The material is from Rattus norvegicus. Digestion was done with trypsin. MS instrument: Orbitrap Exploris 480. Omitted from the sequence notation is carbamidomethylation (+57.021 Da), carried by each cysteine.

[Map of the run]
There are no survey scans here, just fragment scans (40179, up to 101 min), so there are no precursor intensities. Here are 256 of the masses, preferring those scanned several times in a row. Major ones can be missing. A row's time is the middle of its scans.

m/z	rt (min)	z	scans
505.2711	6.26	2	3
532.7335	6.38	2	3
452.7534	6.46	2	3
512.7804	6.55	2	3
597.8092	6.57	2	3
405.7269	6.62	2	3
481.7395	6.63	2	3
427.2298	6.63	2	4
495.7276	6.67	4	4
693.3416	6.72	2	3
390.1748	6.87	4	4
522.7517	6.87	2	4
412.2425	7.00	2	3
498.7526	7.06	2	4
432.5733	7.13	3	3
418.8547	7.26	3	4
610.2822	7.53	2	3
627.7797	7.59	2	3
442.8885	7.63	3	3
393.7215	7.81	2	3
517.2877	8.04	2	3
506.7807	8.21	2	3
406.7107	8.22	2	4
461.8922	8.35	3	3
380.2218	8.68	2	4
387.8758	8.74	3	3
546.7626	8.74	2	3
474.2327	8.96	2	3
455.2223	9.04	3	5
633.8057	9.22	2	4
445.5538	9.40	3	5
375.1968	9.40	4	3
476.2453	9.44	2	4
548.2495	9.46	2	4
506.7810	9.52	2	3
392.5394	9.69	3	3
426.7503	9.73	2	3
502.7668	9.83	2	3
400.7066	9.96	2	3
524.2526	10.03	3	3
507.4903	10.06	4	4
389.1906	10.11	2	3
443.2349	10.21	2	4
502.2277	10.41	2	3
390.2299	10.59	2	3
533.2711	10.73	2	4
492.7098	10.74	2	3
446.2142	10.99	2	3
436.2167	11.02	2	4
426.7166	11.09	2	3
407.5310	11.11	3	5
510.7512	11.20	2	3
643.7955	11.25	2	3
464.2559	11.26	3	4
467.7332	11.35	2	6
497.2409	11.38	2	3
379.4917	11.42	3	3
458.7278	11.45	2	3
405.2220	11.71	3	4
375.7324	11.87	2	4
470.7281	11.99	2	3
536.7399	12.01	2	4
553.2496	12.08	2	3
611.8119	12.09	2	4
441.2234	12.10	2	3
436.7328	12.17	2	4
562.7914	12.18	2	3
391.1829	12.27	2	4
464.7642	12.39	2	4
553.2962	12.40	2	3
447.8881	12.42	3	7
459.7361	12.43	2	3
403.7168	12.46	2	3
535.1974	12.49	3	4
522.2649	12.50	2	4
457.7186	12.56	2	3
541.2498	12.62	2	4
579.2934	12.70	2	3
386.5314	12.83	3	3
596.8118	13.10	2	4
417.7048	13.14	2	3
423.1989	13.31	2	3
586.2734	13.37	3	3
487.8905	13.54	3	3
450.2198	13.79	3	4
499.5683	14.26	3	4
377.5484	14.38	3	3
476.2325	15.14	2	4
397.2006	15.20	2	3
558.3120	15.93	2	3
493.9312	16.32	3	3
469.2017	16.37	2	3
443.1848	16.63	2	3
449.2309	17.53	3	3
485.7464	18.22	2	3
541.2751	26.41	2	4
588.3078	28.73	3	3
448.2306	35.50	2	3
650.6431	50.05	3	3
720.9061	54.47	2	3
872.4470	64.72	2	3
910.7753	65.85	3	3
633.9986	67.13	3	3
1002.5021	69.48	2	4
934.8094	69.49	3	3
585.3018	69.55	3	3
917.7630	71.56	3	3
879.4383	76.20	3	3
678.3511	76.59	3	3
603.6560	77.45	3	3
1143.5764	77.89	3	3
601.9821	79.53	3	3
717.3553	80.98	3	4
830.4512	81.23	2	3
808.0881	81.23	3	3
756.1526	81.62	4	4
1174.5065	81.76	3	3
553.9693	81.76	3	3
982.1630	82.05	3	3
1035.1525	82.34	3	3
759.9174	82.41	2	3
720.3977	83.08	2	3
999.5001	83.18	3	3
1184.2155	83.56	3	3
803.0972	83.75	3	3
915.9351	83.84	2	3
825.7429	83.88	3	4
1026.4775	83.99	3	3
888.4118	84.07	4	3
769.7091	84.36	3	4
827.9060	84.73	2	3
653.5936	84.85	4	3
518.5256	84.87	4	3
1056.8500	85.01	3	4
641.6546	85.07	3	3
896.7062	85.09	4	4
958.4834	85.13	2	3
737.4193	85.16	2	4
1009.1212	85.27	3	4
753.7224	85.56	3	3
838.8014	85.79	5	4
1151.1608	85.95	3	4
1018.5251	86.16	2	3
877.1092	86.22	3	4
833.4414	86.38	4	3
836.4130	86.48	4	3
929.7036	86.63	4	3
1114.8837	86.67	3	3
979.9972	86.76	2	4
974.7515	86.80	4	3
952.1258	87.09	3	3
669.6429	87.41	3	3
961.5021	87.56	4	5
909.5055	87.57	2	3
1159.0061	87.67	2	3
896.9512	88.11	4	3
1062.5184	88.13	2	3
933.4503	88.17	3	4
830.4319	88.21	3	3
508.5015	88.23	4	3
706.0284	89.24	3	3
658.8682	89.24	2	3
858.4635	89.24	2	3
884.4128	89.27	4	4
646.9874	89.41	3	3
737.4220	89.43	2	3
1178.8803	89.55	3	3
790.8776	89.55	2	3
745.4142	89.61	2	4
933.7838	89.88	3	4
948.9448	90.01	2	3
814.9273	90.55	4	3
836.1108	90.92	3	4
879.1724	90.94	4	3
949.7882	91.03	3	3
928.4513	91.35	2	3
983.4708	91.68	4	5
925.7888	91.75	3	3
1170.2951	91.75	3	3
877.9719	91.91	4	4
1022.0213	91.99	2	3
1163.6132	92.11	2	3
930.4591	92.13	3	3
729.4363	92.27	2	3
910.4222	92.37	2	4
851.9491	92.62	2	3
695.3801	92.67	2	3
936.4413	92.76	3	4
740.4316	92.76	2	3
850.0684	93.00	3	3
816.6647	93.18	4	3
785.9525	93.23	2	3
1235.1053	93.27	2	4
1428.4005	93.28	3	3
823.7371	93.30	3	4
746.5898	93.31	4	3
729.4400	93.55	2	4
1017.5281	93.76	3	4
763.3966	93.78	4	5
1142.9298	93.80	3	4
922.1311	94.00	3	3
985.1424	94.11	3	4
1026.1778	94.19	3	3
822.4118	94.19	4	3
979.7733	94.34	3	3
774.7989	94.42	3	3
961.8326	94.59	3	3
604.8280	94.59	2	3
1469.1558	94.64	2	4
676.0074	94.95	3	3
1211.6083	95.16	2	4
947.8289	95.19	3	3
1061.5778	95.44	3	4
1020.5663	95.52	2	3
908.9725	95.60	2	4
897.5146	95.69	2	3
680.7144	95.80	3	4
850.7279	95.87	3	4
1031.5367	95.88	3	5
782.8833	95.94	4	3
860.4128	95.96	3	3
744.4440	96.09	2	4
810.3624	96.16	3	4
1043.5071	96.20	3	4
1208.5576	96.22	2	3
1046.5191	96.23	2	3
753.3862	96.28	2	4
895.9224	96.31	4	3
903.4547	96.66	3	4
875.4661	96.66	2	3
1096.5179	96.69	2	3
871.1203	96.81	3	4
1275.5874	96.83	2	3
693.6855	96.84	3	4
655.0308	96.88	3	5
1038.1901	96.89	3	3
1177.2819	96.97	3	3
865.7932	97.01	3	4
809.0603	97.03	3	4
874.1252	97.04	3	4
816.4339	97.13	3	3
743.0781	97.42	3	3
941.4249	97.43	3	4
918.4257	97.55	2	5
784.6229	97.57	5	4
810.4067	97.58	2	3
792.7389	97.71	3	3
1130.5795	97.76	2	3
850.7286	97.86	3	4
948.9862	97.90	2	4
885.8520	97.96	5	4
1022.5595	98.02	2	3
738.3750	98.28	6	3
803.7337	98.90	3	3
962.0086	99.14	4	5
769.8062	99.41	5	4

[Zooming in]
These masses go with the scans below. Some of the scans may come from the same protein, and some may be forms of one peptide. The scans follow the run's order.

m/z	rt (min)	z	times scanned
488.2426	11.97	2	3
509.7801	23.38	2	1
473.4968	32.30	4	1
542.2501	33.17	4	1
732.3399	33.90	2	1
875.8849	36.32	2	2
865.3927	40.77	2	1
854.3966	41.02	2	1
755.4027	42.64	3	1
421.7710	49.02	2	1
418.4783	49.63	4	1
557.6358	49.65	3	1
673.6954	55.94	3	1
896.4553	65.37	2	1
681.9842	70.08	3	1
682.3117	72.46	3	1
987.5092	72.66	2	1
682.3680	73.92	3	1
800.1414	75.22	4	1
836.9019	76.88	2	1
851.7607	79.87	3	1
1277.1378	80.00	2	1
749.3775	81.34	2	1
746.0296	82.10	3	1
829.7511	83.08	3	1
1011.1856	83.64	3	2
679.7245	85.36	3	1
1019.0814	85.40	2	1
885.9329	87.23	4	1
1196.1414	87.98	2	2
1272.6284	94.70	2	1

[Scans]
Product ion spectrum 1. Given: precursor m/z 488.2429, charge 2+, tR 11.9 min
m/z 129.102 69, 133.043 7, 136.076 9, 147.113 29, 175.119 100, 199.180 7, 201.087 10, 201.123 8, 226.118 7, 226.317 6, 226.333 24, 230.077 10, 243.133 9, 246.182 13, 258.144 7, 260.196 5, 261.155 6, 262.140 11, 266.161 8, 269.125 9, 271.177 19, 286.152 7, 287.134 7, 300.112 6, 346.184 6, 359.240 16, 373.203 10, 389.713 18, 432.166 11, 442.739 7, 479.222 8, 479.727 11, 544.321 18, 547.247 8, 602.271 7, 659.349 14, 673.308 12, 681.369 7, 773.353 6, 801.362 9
Peak identities: 133.04 a(1), 175.12 y(1), 286.15 y(2)-NH3, 300.11 b(2)-NH3, 432.17 b(3), 479.73 parent-NH3 2+, 544.32 y(5), 602.27 b(5), 659.35 y(6), 673.31 b(6), 801.36 b(7)
Candidate: CRDGLAQR, probability 99%
Source protein: Brevican core protein (Bcan, P55068)

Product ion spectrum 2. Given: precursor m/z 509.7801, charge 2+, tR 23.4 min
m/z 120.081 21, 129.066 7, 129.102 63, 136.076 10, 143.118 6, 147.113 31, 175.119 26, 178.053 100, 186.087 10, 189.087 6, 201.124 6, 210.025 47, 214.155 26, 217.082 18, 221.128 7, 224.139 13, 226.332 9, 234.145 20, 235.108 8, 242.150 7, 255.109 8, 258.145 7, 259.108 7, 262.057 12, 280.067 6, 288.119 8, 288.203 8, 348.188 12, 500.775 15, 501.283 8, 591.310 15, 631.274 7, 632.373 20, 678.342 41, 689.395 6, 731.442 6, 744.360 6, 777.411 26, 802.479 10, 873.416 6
Peak identities: 129.10 y(1)-H2O, 147.11 y(1), 214.16 a(2), 224.14 b(2)-H2O, 234.15 y(2), 242.15 b(2), 348.19 y(3), 500.78 parent-H2O 2+, 591.31 y(6), 678.34 y(7), 777.41 y(8)
Candidate: QLVSGSVNSK, probability 99%
Source protein: CDC42 effector protein (Rho GTPase binding) 4 (Predicted), isoform CRA_a (Cdc42ep4, A0A8I5Y758)

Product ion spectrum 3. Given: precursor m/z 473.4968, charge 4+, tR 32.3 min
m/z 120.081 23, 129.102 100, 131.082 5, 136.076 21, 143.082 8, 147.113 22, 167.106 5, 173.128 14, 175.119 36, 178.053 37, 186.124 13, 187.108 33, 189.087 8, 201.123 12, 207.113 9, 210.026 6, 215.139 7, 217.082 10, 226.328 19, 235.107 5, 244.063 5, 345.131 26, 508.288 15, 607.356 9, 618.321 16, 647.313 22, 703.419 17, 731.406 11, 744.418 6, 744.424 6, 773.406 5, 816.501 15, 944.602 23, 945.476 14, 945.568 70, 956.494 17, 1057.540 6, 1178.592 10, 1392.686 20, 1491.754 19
Peak identities: 120.08 F immonium, 175.12 y(1), 187.11 a(2), 647.31 y(11) 2+, 1178.59 y(10), 1392.69 y(12), 1491.75 y(13)
Candidate: DVGKVVDSDRPEGSKFR, probability 90%
Source protein: Cadherin-13 (Cdh13, F1M7X3)
Likely co-fragmented peptide: KSFTPDHVVYAR/3 at m/z 473.92, with 508.29 y(4), 607.36 y(5), 744.42 y(6), 956.49 y(8), 1057.54 y(9)

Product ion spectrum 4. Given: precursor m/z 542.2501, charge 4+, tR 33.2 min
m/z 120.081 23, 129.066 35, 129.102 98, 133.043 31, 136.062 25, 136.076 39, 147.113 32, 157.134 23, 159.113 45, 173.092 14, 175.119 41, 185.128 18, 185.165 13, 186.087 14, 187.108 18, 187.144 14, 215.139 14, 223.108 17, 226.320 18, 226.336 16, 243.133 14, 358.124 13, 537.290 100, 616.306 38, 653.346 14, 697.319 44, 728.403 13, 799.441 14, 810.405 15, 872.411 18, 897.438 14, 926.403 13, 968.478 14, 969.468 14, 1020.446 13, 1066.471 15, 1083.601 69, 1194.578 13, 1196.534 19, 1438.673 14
Peak identities: 129.07 b(2), 133.04 C(cam) immonium, 136.08 Y immonium, 175.12 y(1), 186.09 b(3), 537.29 y(4), 697.32 y(5), 810.41 y(6), 897.44 y(7), 968.48 y(8), 1194.58 y(10)
Candidate: AGGSPASYHGSPEASLCPQHR, probability 90%
Source protein: Epsin 2 (Epn2, F1LQ45)

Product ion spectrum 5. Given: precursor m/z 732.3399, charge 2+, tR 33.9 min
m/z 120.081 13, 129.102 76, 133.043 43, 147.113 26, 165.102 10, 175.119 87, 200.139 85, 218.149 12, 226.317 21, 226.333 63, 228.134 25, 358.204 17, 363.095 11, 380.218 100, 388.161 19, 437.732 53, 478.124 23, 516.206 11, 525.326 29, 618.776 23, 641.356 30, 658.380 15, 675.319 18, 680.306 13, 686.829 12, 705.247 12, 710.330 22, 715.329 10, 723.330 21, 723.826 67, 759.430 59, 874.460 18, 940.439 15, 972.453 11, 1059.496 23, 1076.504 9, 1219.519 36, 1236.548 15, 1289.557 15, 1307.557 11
Peak identities: 133.04 C(cam) immonium, 175.12 y(1), 200.14 a(2), 228.13 b(2), 363.10 internal-CSD, 380.22 y(6) 2+, 388.16 b(3), 437.73 y(7) 2+, 478.12 internal-CSDD, 618.78 y(10) 2+, 641.36 y(5)-NH3, 658.38 y(5), 675.32 y(11) 2+, 705.25 b(6), 723.33 parent-H2O 2+, 723.83 parent-NH3 2+, 759.43 y(6), 874.46 y(7), 972.45 y(8)-NH3, 1059.50 y(9)-NH3, 1076.50 y(9), 1219.52 y(10)-NH3, 1236.55 y(10), 1289.56 b(11)
Candidate: NLCSDDTPMVRR, probability 99%
Source protein: Protein phosphatase 2 scaffold subunit A alpha (Ppp2r1a, A0ABK0M661)

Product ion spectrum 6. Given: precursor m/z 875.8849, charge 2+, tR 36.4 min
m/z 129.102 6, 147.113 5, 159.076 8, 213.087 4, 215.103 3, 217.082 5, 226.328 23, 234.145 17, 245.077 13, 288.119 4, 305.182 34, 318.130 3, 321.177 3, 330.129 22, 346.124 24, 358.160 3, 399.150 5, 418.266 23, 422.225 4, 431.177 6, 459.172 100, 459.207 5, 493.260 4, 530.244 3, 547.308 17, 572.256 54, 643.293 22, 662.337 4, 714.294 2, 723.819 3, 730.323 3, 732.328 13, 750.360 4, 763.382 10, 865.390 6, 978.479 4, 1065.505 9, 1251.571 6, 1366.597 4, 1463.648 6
Peak identities: 129.10 y(1)-H2O, 147.11 y(1), 159.08 b(2), 234.15 y(2), 288.12 b(3), 321.18 y(3), 358.16 internal-LDE, 399.15 internal-GEPD, 422.23 y(4), 493.26 y(5), 723.82 y(14)-NH3 2+, 732.33 y(14) 2+, 750.36 y(7), 865.39 y(8), 978.48 y(9), 1065.51 y(10), 1251.57 y(12), 1366.60 y(13), 1463.65 y(14)
Candidate: TGEPDGESLDEQATSSK, probability 99%
Source protein: CDC42 effector protein (Rho GTPase binding) 4 (Predicted), isoform CRA_a (Cdc42ep4, A0A8I5Y758)

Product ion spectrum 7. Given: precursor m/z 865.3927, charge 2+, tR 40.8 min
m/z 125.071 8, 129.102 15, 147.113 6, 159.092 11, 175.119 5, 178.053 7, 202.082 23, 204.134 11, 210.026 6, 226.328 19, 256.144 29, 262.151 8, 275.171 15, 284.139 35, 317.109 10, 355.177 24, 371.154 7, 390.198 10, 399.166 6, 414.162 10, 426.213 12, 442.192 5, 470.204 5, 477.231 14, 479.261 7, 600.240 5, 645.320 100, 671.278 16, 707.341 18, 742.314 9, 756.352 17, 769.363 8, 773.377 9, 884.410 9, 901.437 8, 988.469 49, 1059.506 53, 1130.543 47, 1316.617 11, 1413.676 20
Peak identities: 129.10 y(1)-H2O, 147.11 y(1), 159.09 W immonium, 202.08 b(2), 204.13 y(2), 256.14 internal-PW-CO, 275.17 y(3), 284.14 internal-PW, 317.11 b(3), 355.18 internal-PWA, 371.15 internal-PASD, 390.20 y(4), 399.17 internal-DPW, 414.16 b(4), 426.21 internal-PWAA, 442.19 internal-PASDA, 470.20 internal-DPWA, 477.23 y(5), 600.24 b(5), 645.32 y(7), 671.28 b(6), 707.34 y(14) 2+, 742.31 b(7), 756.35 y(8)-NH3, 773.38 y(8), 884.41 y(9)-NH3, 901.44 y(9), 988.47 y(10), 1059.51 y(11), 1130.54 y(12), 1316.62 y(13), 1413.68 y(14)
Candidate: NSDPWAASQQPASDAGK, probability 99%
Source protein: Epsin 2 (Epn2, F1LQ45)

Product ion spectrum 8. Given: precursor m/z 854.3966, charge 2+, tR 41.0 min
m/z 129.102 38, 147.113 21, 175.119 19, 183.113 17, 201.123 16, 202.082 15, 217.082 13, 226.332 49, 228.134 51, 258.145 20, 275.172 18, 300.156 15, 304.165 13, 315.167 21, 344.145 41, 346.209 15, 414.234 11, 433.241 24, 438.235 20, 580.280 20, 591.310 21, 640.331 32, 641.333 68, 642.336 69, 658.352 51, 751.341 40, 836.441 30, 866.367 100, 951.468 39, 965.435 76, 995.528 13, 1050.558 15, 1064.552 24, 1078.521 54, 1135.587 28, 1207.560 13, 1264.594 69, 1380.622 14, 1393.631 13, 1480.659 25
Peak identities: 129.10 y(1)-H2O, 147.11 y(1), 202.08 internal-NS, 217.08 internal-SE, 228.13 b(2), 258.15 y(2)-NH3, 275.17 y(2), 300.16 internal-GEL, 315.17 b(3), 346.21 y(3), 433.24 y(4), 591.31 y(6), 751.34 y(7), 866.37 y(8), 965.44 y(9), 1078.52 y(10), 1207.56 y(11), 1264.59 y(12), 1393.63 y(13), 1480.66 y(14)
Candidate: LNSEGELVDCGTSAQK, probability 99%
Source protein: Sepiapterin reductase (Spr, P18297)
Likely co-fragmented peptide: VEDVEALDQKGYNAR/2 at m/z 853.92, with 175.12 y(1), 344.15 b(3), 580.28 y(5), 836.44 y(7), 951.47 y(8), 1064.55 y(9), 1135.59 y(10)

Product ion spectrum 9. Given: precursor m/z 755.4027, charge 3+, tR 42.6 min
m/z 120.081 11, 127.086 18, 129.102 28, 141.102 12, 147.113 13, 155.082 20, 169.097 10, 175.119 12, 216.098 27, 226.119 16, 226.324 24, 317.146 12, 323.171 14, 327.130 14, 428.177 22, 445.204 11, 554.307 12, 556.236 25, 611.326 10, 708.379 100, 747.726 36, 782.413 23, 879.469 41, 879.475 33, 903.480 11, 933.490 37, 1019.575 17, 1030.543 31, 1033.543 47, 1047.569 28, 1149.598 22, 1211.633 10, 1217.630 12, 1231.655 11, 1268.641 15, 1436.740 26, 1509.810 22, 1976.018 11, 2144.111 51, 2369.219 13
Peak identities: 175.12 y(1), 226.12 internal-GPA, 323.17 internal-PGPA, 782.41 y(8), 879.47 y(9), 879.48 b(10), 1019.58 a(12), 1030.54 b(12)-NH3, 1033.54 y(11), 1047.57 b(12), 1217.63 y(13), 1231.66 b(14)
Candidate: AAQGARPGGLPAPSPGPPTSPGPAR, probability 90%
Source protein: Tetratricopeptide repeat domain 9B (Ttc9b, D3ZTK0)

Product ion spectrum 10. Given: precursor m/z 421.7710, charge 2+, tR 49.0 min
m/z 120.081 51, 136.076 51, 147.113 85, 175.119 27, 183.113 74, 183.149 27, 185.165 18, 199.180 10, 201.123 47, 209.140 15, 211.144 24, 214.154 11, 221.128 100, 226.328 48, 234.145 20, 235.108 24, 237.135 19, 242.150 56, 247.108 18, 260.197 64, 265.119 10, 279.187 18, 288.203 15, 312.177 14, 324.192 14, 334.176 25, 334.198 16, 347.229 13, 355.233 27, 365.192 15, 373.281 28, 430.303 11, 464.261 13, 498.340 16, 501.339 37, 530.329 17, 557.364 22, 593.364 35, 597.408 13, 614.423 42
Peak identities: 147.11 y(1), 201.12 a(2), 260.20 y(2), 324.19 b(3)-H2O, 355.23 internal-IQL, 373.28 y(3), 501.34 y(4), 614.42 y(5)
Candidate: EVIQLIK, probability 75% or EVLQLLK, probability 10% or EVIQILK, probability 10% or EVLQILK, probability 10%
The sequence fits with Ile and with Leu.
Source protein: Nonsense-mediated mRNA decay factor (Smg5, E9PU03) (or a close relative)
Likely co-fragmented peptide: AGVHVKLPLLSK/3 at m/z 421.27, with 234.15 y(2), 347.23 y(3), 365.19 b(4), 464.26 b(5), 557.36 y(5)

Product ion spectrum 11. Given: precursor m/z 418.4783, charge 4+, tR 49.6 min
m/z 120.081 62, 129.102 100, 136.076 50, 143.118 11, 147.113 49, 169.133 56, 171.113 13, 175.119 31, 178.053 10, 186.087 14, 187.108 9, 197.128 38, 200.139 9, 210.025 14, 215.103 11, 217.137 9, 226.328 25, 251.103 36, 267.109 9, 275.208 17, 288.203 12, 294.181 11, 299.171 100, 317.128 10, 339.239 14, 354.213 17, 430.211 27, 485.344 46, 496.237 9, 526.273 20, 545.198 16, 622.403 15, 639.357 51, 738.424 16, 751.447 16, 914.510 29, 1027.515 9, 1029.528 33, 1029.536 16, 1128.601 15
Peak identities: 129.10 y(1)-H2O, 136.08 Y immonium, 143.12 a(2), 147.11 y(1), 171.11 b(2), 186.09 internal-GQ, 187.11 internal-VD-CO, 215.10 internal-VD, 267.11 internal-EH, 275.21 y(2), 299.17 b(3), 317.13 internal-GQM, 339.24 internal-PLK, 430.21 b(4), 485.34 y(4), 526.27 b(5)-NH3, 545.20 internal-DYEH, 622.40 y(5), 751.45 y(6), 914.51 y(7), 1029.54 y(8), 1128.60 y(9)
Candidate: LGQMIVDYEHPLKK, probability 99%
Source protein: Nck-associated protein 1 (Nckap1, P55161)

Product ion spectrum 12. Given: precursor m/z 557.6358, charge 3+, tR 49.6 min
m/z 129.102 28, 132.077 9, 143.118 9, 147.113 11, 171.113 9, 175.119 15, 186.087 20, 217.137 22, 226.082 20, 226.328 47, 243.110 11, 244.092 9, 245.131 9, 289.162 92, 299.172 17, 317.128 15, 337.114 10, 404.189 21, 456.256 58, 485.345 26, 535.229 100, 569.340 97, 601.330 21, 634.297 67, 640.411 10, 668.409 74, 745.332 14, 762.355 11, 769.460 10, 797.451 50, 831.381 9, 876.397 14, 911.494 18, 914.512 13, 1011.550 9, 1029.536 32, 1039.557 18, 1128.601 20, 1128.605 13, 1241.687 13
Same neutral mass as scan 11, at another charge and at about the same time. Recurring here: that scan's b(2), b(3), y(1), y(4), y(7), y(8) and y(9).
Peak identities: 129.10 y(1)-H2O, 143.12 a(2), 147.11 y(1), 171.11 b(2), 299.17 b(3), 485.35 y(4), 914.51 y(7), 1029.54 y(8), 1128.61 y(9), 1241.69 y(10)
Candidate: LGQMIVDYEHPLKK, probability 90%
Source protein: Nck-associated protein 1 (Nckap1, P55161)

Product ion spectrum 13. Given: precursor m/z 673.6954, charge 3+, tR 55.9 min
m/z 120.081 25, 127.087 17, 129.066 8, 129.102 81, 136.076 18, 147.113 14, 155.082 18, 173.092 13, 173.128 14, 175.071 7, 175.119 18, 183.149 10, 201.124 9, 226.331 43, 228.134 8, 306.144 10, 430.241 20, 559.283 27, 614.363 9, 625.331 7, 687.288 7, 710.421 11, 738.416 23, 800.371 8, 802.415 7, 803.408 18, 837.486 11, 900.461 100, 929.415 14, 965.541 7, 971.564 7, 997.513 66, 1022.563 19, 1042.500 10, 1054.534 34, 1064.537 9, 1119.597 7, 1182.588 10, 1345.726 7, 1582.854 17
Peak identities: 127.09 internal-GP-CO, 155.08 internal-GP, 175.12 y(1), 228.13 internal-VQ, 430.24 y(4), 559.28 y(5), 625.33 b(7), 710.42 a(8), 738.42 b(8), 803.41 y(7), 837.49 b(9), 900.46 y(8), 965.54 b(10), 997.51 y(9), 1022.56 b(11), 1054.53 y(10), 1182.59 y(11)
Candidate: VKEGPGGIVQGPPMLEASPR, probability 99%
Source protein: CDC42 effector protein (Rho GTPase binding) 4 (Predicted), isoform CRA_a (Cdc42ep4, A0A8I5Y758)

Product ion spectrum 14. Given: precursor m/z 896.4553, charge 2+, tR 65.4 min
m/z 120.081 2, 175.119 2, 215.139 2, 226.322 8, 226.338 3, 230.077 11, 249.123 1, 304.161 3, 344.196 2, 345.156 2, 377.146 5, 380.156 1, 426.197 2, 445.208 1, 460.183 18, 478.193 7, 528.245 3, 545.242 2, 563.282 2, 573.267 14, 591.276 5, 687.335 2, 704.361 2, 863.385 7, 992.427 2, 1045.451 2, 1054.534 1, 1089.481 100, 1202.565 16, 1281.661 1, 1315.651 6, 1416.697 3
Peak identities: 175.12 y(1), 380.16 b(5)-H2O, 1054.53 y(10), 1281.66 y(12), 1416.70 b(15)-NH3
Candidate: EGPGGIVQGPPMLEASPR, probability 60%
Source protein: CDC42 effector protein (Rho GTPase binding) 4 (Predicted), isoform CRA_a (Cdc42ep4, A0A8I5Y758), if the peptide is right

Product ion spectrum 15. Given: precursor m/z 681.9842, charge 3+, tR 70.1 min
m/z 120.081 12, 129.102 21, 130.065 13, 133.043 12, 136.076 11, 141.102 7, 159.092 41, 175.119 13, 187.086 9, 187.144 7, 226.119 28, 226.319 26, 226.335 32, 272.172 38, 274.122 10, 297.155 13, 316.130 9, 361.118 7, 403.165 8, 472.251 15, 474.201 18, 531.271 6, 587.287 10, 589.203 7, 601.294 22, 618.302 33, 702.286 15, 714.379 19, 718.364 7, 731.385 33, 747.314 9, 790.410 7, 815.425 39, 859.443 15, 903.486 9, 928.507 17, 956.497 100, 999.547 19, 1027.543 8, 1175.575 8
Peak identities: 133.04 a(1), 159.09 W immonium, 175.12 y(1), 226.12 internal-PQ, 272.17 y(2), 297.16 internal-APQ, 316.13 internal-WE, 531.27 y(4), 589.20 b(5), 618.30 y(5), 702.29 b(6), 731.39 y(6), 859.44 y(7), 956.50 y(8), 1027.54 y(9)
Candidate: CQENGLWEAPQISCVPR, probability 99%
Source protein: Brevican core protein (Bcan, P55068)

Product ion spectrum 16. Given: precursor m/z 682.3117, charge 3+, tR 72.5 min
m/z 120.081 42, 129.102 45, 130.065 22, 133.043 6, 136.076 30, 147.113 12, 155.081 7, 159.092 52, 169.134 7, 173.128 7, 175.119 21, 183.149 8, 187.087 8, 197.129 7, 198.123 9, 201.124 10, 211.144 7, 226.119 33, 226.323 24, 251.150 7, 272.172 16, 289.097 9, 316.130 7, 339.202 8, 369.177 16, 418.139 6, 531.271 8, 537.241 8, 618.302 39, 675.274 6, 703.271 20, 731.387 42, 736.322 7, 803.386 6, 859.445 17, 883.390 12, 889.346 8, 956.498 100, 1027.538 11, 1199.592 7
Against scan 15, this peptide measures about 0.98 Da heavier. The peaks in common include scan 15's y(1), y(2), y(4), y(5), y(6), y(7), y(8) and y(9). Moved by the same mass: that scan's b(6) to 703.27.
Peak identities: 133.04 a(1), 159.09 W immonium, 169.13 internal-VP-CO, 173.13 internal-IS-CO, 175.12 y(1), 197.13 internal-VP, 198.12 internal-PQ-CO, 201.12 internal-IS, 226.12 internal-PQ, 272.17 y(2), 289.10 b(2), 316.13 internal-WE, 339.20 internal-PQI, 418.14 b(3), 531.27 y(4), 618.30 y(5), 675.27 a(6), 703.27 b(6), 731.39 y(6), 859.45 y(7), 889.35 b(7), 956.50 y(8), 1027.54 y(9)
Candidate: CQEN[Deamidated]GLWEAPQISCVPR, probability 95%
Source protein: Brevican core protein (Bcan, P55068)

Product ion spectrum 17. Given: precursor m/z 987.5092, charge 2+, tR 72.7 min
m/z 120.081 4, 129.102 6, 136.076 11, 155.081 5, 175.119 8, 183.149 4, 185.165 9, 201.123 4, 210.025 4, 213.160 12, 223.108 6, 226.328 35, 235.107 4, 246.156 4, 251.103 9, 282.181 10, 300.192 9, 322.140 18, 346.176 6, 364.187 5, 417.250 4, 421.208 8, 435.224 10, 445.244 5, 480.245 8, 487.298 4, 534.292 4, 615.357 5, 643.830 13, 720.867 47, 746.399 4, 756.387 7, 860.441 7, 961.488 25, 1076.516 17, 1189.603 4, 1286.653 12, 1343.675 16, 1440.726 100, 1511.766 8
Peak identities: 136.08 Y immonium, 155.08 internal-PG, 175.12 y(1), 185.17 a(2), 201.12 internal-LS, 213.16 b(2), 223.11 internal-SY-CO, 235.11 internal-YA, 246.16 y(2), 251.10 internal-SY, 282.18 b(3)-H2O, 300.19 b(3), 322.14 internal-SYA, 346.18 internal-LSY-H2O, 364.19 internal-LSY, 435.22 internal-LSYA, 445.24 b(4)-H2O, 480.25 internal-PGPLD, 487.30 y(4), 534.29 b(5), 615.36 y(5), 643.83 y(11) 2+, 720.87 y(13) 2+, 746.40 y(6), 756.39 y(14) 2+, 860.44 y(7), 961.49 y(8), 1076.52 y(9), 1189.60 y(10), 1286.65 y(11), 1343.68 y(12), 1440.73 y(13), 1511.77 y(14)
Candidate: VLSYAPGPLDTNMQQLAR, probability 99%
Source protein: Sepiapterin reductase (Spr, P18297)

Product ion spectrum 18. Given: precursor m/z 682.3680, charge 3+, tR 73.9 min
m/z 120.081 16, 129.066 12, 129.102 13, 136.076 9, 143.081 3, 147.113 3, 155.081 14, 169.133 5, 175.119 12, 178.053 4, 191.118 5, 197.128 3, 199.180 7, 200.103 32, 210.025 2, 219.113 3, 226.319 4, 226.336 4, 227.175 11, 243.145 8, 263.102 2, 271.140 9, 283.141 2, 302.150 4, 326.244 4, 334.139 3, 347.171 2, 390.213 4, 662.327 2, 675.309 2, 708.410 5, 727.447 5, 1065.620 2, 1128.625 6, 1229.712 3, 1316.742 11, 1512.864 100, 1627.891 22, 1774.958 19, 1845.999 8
Peak identities: 120.08 F immonium, 129.07 b(2), 143.08 internal-AA, 169.13 internal-PV-CO, 175.12 y(1), 191.12 internal-AF-CO, 197.13 internal-PV, 199.18 internal-LL-CO, 200.10 b(3), 219.11 internal-AF, 227.18 internal-LL, 243.15 a(4), 263.10 internal-FD, 271.14 b(4), 334.14 internal-AFD, 347.17 internal-FAQ, 708.41 y(12) 2+, 727.45 y(6), 1065.62 y(9)-NH3, 1229.71 y(10), 1316.74 y(11), 1512.86 y(13), 1627.89 y(14), 1774.96 y(15), 1846.00 y(16)
Candidate: AGAAFDPVSFAQRPQTLLR, probability 99%
Source protein: Synaptogyrin 3 (Syngr3, D4ABK1)

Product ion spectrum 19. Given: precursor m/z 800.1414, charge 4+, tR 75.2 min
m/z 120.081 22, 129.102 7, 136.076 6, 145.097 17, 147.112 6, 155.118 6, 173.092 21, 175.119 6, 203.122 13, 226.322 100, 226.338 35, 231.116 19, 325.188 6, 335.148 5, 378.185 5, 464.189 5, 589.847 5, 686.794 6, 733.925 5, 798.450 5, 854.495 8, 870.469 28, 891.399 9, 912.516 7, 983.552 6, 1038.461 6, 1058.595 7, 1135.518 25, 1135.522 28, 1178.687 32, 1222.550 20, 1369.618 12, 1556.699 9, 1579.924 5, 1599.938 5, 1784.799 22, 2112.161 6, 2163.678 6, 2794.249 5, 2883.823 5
Peak identities: 129.10 y(1)-H2O, 147.11 y(1), 870.47 y(9), 983.55 y(10), 1556.70 b(14), 1784.80 b(16)
Candidate: ACCKPGSHSQQTTLLDLMDALPSSGPVAQK, probability 60%
Source protein: Epsin 2 (Epn2, F1LQ45), if the peptide is right
Likely co-fragmented peptide: VMFSPFGQIEECR/2 at m/z 800.37, with 175.12 y(1), 231.12 b(2), 335.15 y(2), 378.19 b(3), 464.19 y(3), 891.40 y(7), 1038.46 y(8), 1135.52 y(9), 1222.55 y(10), 1369.62 y(11)

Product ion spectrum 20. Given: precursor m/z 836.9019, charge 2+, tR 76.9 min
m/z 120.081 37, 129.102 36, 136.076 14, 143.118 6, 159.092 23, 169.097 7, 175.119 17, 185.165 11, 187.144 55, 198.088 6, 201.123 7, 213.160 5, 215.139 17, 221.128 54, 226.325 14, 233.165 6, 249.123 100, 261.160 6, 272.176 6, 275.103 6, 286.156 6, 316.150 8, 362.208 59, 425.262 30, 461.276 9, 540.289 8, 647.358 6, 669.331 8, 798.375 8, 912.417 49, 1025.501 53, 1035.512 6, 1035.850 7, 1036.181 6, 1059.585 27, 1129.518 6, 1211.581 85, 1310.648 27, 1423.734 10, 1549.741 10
Peak identities: none
Candidate: none found

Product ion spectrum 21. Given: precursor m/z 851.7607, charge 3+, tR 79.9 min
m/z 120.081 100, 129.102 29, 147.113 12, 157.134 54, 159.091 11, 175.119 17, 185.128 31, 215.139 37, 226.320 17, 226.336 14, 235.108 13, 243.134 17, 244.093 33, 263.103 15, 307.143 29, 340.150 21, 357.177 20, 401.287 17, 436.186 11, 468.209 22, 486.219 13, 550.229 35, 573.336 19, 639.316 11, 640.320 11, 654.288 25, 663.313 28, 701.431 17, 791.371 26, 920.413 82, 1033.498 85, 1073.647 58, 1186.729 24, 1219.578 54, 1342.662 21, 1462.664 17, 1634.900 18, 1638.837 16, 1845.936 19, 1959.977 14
Peak identities: 120.08 F immonium, 157.13 a(2), 175.12 y(1), 185.13 b(2), 401.29 y(3), 573.34 y(5), 701.43 y(6), 1073.65 y(9), 1186.73 y(10), 1845.94 y(16), 1959.98 y(17)
Candidate: ALFDFNGNDEEDLPFKKGDILR, probability 90%
Source protein: Adapter molecule crk (Crk, Q63768)

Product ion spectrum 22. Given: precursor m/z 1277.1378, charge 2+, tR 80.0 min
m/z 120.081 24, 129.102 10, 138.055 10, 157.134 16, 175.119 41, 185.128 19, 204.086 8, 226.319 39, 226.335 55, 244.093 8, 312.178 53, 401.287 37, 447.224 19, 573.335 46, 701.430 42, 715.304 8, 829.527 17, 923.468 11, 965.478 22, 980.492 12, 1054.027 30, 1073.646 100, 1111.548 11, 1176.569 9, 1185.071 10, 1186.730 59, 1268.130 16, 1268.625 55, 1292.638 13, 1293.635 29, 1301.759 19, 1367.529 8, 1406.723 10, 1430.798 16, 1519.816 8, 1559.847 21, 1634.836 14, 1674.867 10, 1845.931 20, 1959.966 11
The same neutral mass as scan 21, in a different charge state and at about the same time. Shared peaks include scan 21's y(1), y(3), y(5), y(6), y(9), y(10), y(16) and y(17).
Peak identities: 120.08 F immonium, 157.13 a(2), 175.12 y(1), 185.13 b(2), 401.29 y(3), 447.22 b(4), 573.34 y(5), 701.43 y(6), 829.53 y(7), 923.47 y(16) 2+, 980.49 y(17) 2+, 1054.03 y(18) 2+, 1073.65 y(9), 1111.55 y(19) 2+, 1176.57 y(20)-NH3 2+, 1185.07 y(20) 2+, 1186.73 y(10), 1268.13 parent-H2O 2+, 1268.63 parent-NH3 2+, 1301.76 y(11), 1367.53 b(12), 1430.80 y(12), 1559.85 y(13), 1674.87 y(14), 1845.93 y(16), 1959.97 y(17)
Candidate: ALFDFNGNDEEDLPFKKGDILR, probability 99%
Source protein: Adapter molecule crk (Crk, Q63768)

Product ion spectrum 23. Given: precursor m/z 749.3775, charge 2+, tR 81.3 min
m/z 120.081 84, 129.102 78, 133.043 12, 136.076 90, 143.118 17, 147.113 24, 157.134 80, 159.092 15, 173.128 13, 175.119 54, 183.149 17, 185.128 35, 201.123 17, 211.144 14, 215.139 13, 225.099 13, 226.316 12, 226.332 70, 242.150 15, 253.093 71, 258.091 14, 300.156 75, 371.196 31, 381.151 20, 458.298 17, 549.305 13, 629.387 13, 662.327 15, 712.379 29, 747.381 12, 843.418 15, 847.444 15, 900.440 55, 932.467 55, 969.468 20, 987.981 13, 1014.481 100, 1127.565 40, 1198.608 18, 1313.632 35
Peak identities: 120.08 F immonium, 136.08 Y immonium, 157.13 a(2), 175.12 y(1), 185.13 b(2), 300.16 b(3), 371.20 b(4), 712.38 y(5), 843.42 y(6), 900.44 y(7), 1014.48 y(8), 1127.57 y(9), 1198.61 y(10), 1313.63 y(11)
Candidate: AIDALNGMFLNYR, probability 99%
Source protein: Poly(A) binding protein, cytoplasmic 1-like 2A (Pabpc1l2b, A0A8I5ZSJ2)

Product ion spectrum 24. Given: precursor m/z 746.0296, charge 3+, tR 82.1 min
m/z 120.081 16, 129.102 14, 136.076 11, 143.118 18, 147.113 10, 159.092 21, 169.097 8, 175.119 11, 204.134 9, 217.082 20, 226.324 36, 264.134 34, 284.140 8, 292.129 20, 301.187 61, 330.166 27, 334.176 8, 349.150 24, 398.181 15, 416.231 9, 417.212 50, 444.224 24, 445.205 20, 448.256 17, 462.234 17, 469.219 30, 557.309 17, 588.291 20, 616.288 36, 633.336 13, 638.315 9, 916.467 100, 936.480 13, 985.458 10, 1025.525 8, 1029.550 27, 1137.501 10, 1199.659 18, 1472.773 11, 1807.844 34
Peak identities: 120.08 F immonium, 175.12 y(1), 217.08 b(2), 330.17 b(3), 1137.50 y(9), 1807.84 y(15)
Candidate: TDLVPAFQNLMKDCEAEVR, probability 90%
Source protein: Protein phosphatase 2 scaffold subunit A alpha (Ppp2r1a, A0ABK0M661)
Likely co-fragmented peptide: QYGIIPWNAFPGK/2 at m/z 745.89, with 147.11 y(1), 204.13 y(2), 292.13 b(2), 301.19 y(3), 349.15 b(3), 448.26 y(4), 462.23 b(4), 633.34 y(6), 916.47 y(8), 1029.55 y(9), 1199.66 y(11)

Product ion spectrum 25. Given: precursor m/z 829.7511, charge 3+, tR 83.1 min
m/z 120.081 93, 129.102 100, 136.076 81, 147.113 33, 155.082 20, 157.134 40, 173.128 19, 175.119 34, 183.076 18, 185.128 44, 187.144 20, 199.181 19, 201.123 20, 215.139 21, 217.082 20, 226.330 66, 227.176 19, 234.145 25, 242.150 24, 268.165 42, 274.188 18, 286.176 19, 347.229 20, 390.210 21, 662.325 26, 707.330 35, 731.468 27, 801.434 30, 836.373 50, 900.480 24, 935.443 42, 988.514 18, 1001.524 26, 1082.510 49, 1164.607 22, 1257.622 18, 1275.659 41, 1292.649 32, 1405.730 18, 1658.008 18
Peak identities: 120.08 F immonium, 136.08 Y immonium, 157.13 internal-IA-CO, 175.12 y(1), 185.13 internal-IA, 187.14 a(2), 215.14 b(2), 217.08 internal-TD, 242.15 internal-QL, 268.17 internal-TIA-H2O, 286.18 internal-TIA, 390.21 y(4), 662.33 y(12) 2+, 707.33 y(7), 836.37 y(8), 900.48 b(8), 935.44 y(9), 1001.52 b(9), 1082.51 y(10), 1292.65 b(11), 1405.73 b(12)
Candidate: TLDRETIATYQLFVETTDASGR, probability 99%
Source protein: Cadherin-13 (Cdh13, F1M7X3)

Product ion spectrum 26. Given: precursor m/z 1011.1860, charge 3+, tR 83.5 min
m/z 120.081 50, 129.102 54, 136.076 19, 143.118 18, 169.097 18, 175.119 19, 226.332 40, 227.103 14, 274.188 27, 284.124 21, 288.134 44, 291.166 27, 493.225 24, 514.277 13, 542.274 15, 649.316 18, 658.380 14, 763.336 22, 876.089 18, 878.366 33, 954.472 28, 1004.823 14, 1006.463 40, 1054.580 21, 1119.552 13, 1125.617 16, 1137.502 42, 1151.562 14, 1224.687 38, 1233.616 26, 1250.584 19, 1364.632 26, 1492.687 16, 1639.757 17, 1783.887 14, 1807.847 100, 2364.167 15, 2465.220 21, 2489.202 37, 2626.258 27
Relative to scan 24, the neutral mass is about 795.47 Da heavier. Recurring here: that scan's y(1), y(9) and y(15). Moved by the same mass: scan 24's b(3) to 1125.62 (b(11) here).
Peak identities: 120.08 F immonium, 143.12 a(2), 169.10 internal-PA, 175.12 y(1), 227.10 internal-PE, 274.19 y(2), 284.12 internal-GPE, 763.34 y(6), 878.37 y(7), 954.47 y(25) 3+, 1006.46 y(8), 1125.62 b(11), 1137.50 y(9), 1224.69 b(12), 1250.58 y(10), 1364.63 y(11), 1492.69 y(12), 1639.76 y(13), 1807.85 y(15), 2364.17 y(20), 2465.22 y(21)
Candidate: AVGPEITKTDLVPAFQNLMKDCEAEVR, probability 90%
Source protein: Protein phosphatase 2 scaffold subunit A alpha (Ppp2r1a, A0ABK0M661)
Likely co-fragmented peptide: GTFVHSTWTCPMEVLRDHLLGVSDSGK/3 at m/z 1010.49, with 291.17 y(3), 493.23 y(5), 542.27 b(5), 649.32 y(7)

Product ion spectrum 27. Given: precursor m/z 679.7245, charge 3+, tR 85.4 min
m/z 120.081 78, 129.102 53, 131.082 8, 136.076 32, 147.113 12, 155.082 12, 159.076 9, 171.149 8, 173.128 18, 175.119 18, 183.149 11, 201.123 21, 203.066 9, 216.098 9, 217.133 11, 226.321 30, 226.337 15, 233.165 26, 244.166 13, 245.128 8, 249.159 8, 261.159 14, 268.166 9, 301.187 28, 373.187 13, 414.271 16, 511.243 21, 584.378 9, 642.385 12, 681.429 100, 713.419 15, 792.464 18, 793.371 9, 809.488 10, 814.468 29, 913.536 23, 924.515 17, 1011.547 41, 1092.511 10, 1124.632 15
Peak identities: 129.10 y(1)-H2O, 131.08 a(2), 147.11 y(1), 155.08 internal-PG, 159.08 b(2), 173.13 internal-TV-CO, 201.12 internal-TV, 203.07 internal-SD, 244.17 y(2), 268.17 internal-PGL, 301.19 y(3), 414.27 y(4), 584.38 y(6), 642.39 b(6), 681.43 y(7), 713.42 b(7), 792.46 y(8)-NH3, 809.49 y(8), 814.47 b(8), 913.54 b(9), 924.52 y(9), 1011.55 y(10), 1124.63 y(11)
Candidate: SALKELATVLSDQPGLLGPK, probability 99%
Source protein: Nck-associated protein 1 (Nckap1, P55161)

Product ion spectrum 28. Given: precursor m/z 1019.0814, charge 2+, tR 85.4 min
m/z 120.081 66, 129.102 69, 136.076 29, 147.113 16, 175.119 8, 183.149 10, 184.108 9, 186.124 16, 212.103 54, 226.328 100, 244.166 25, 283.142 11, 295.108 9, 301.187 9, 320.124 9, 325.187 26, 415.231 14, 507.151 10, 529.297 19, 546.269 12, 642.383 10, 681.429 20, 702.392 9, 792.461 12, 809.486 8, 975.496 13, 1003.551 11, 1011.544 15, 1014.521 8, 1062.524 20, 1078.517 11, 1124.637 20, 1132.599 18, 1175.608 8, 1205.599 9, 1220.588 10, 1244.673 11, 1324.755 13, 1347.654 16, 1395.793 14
Same neutral mass as scan 27, in a different charge state and at about the same time. Recurring here: scan 27's b(6), y(1), y(2), y(3), y(7), y(8), y(10) and y(11).
Peak identities: 129.10 y(1)-H2O, 147.11 y(1), 244.17 y(2), 283.14 internal-QPG, 301.19 y(3), 529.30 b(5), 642.38 b(6), 681.43 y(7), 792.46 y(8)-NH3, 809.49 y(8), 1011.54 y(10), 1124.64 y(11), 1324.76 y(13), 1395.79 y(14)
Candidate: SALKELATVLSDQPGLLGPK, probability 99%
Source protein: Nck-associated protein 1 (Nckap1, P55161)

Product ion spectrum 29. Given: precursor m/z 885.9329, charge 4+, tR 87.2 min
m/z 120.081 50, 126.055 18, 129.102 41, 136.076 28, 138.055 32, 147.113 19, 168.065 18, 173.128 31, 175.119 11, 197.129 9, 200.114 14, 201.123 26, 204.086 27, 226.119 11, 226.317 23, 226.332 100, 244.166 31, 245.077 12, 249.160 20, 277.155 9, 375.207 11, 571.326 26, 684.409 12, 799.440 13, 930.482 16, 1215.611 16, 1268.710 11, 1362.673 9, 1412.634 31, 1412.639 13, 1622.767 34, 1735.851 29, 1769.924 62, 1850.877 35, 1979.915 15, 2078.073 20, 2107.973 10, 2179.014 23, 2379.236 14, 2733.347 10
Peak identities: none
Candidate: no reliable match

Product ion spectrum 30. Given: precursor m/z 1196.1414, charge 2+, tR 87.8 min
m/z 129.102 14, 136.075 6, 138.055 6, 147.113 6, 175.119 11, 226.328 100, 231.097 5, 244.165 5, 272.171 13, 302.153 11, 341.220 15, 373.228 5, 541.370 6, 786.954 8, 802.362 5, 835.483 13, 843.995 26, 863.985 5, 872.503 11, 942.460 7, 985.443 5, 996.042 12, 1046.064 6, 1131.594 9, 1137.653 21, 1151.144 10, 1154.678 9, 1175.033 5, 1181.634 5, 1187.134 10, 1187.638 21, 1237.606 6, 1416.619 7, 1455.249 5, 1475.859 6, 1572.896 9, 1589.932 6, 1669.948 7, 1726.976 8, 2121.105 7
Peak identities: 175.12 y(1), 272.17 y(2), 302.15 b(3), 786.95 y(14)-NH3 2+, 802.36 b(8), 835.48 y(15)-NH3 2+, 844.00 y(15) 2+, 863.99 y(16)-NH3 2+, 872.50 y(16) 2+, 996.04 y(18) 2+, 1137.65 y(10)-NH3, 1154.68 y(10), 1187.13 parent-H2O 2+, 1187.64 parent-NH3 2+, 1237.61 b(12), 1475.86 y(13)-NH3, 1572.90 y(14)-NH3, 1589.93 y(14), 1669.95 y(15)-NH3, 1726.98 y(16)-NH3
Candidate: MGLVSCGPPPQLPLAQIFGRPR, probability 90%
Source protein: Brevican core protein (Bcan, P55068)

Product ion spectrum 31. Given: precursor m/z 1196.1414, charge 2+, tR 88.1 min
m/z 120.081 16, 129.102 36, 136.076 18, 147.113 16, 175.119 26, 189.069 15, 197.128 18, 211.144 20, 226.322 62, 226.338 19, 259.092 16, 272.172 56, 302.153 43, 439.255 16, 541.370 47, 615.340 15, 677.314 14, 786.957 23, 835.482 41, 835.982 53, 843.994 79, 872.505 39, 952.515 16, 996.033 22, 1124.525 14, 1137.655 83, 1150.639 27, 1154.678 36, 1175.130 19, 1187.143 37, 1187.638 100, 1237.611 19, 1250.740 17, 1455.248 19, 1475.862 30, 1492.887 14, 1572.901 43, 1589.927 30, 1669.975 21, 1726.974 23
Same precursor as scan 30 and at about the same time. The peaks in common include that scan's b(12), y(1), y(2), y(10), y(14), y(15) 2+, y(16) 2+ and y(18) 2+.
Peak identities: 120.08 F immonium, 175.12 y(1), 189.07 b(2), 211.14 internal-LP, 272.17 y(2), 302.15 b(3), 615.34 y(5)-NH3, 786.96 y(14)-NH3 2+, 835.48 y(15)-NH3 2+, 835.98 y(15)-NH3 2+ isotope, 843.99 y(15) 2+, 872.51 y(16) 2+, 952.52 y(17) 2+, 996.03 y(18) 2+, 1124.53 b(11), 1137.66 y(10)-NH3, 1154.68 y(10), 1187.14 parent-H2O 2+, 1187.64 parent-NH3 2+, 1237.61 b(12), 1250.74 y(11)-NH3, 1475.86 y(13)-NH3, 1492.89 y(13), 1572.90 y(14)-NH3, 1589.93 y(14), 1726.97 y(16)-NH3
Candidate: MGLVSCGPPPQLPLAQIFGRPR, probability 99%
Source protein: Brevican core protein (Bcan, P55068)

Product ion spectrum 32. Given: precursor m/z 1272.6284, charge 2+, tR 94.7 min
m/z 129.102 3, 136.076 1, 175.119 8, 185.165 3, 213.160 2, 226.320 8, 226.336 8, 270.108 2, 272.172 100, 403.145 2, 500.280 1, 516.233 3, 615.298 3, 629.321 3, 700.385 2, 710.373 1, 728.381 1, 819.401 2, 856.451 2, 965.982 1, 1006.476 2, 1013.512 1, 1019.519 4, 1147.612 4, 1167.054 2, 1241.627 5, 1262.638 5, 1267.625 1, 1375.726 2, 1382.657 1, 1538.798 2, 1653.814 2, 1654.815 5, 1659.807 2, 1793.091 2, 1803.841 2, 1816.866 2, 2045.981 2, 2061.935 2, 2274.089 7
Peak identities: 136.08 Y immonium, 175.12 y(1), 185.17 a(2), 213.16 b(2), 272.17 y(2), 403.15 internal-GTED, 615.30 b(6), 629.32 y(5), 700.39 a(7), 710.37 b(7)-H2O, 728.38 b(7), 856.45 y(7), 1006.48 b(9), 1019.52 y(8), 1147.61 y(9), 1262.64 y(10), 1375.73 y(11), 1538.80 y(12), 1653.81 y(13), 1816.87 y(14)
Candidate: VLGTEDLYDYIDKYNIELDPR, probability 99%
Source protein: Casein kinase II subunit alpha (Csnk2a1, P19139)

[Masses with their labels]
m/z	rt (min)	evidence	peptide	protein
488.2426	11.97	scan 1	CRDGLAQR	Bcan
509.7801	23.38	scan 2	QLVSGSVNSK	Cdc42ep4
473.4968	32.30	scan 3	DVGKVVDSDRPEGSKFR	Cdh13
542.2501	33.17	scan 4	AGGSPASYHGSPEASLCPQHR	Epn2
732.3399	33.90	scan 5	NLCSDDTPMVRR	Ppp2r1a
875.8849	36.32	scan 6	TGEPDGESLDEQATSSK	Cdc42ep4
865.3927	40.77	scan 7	NSDPWAASQQPASDAGK	Epn2
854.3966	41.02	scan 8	LNSEGELVDCGTSAQK	Spr
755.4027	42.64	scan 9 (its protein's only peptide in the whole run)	AAQGARPGGLPAPSPGPPTSPGPAR	Ttc9b (rests on one peptide)
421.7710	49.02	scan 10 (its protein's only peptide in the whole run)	EVIQLIK (I or L uncertain)	Smg5 (or a close relative) (rests on one peptide)
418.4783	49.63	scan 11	LGQMIVDYEHPLKK	Nckap1
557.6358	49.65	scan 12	LGQMIVDYEHPLKK	Nckap1
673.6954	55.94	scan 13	VKEGPGGIVQGPPMLEASPR	Cdc42ep4
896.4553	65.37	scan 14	EGPGGIVQGPPMLEASPR (uncertain)	Cdc42ep4, if the peptide is right
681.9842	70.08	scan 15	CQENGLWEAPQISCVPR	Bcan
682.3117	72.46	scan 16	CQEN[Deamidated]GLWEAPQISCVPR	Bcan
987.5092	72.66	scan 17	VLSYAPGPLDTNMQQLAR	Spr
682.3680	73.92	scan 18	AGAAFDPVSFAQRPQTLLR	Syngr3
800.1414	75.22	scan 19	ACCKPGSHSQQTTLLDLMDALPSSGPVAQK (uncertain)	Epn2, if the peptide is right
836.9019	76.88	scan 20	unknown	-
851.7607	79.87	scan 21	ALFDFNGNDEEDLPFKKGDILR	Crk
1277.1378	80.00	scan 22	ALFDFNGNDEEDLPFKKGDILR	Crk
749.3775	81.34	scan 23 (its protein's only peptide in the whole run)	AIDALNGMFLNYR	Pabpc1l2b (rests on one peptide)
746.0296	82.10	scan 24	TDLVPAFQNLMKDCEAEVR	Ppp2r1a
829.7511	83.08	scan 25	TLDRETIATYQLFVETTDASGR	Cdh13
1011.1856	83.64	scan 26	AVGPEITKTDLVPAFQNLMKDCEAEVR	Ppp2r1a
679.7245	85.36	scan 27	SALKELATVLSDQPGLLGPK	Nckap1
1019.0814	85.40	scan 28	SALKELATVLSDQPGLLGPK	Nckap1
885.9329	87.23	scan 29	unknown	-
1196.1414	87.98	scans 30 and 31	MGLVSCGPPPQLPLAQIFGRPR	Bcan
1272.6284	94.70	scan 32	VLGTEDLYDYIDKYNIELDPR	Csnk2a1

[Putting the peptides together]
- Scans 1, 15, 16, 30 and 31: 3 peptides of Brevican core protein (Bcan, P55068). These scans cover residues 786-807, 820-827 and 834-850 of its 883 residues.
- Scans 2, 6 and 13: 3 peptides of CDC42 effector protein (Rho GTPase binding) 4 (Predicted), isoform CRA_a (Cdc42ep4, A0A8I5Y758). These scans cover residues 6-15, 57-73 and 236-255 of its 350 residues. Scan 14 may belong here too.
- Scans 3 and 25: 2 peptides of Cadherin-13 (Cdh13, F1M7X3). These scans cover residues 188-204 and 232-253 of its 744 residues.
- Scans 4 and 7: 2 peptides of Epsin 2 (Epn2, F1LQ45). These scans cover residues 189-209 and 425-441 of its 652 residues. Scan 19 may belong here too.
- Scans 5, 24 and 26: 3 peptides of Protein phosphatase 2 scaffold subunit A alpha (Ppp2r1a, A0ABK0M661). These scans cover residues 172-183 and 273-299 of its 593 residues.
- Scans 8 and 17: 2 peptides of Sepiapterin reductase (Spr, P18297). These scans cover residues 194-211 and 226-241 of its 262 residues.
- Scans 11, 12, 27 and 28: 2 peptides of Nck-associated protein 1 (Nckap1, P55161). These scans cover residues 178-191 and 348-367 of its 1128 residues.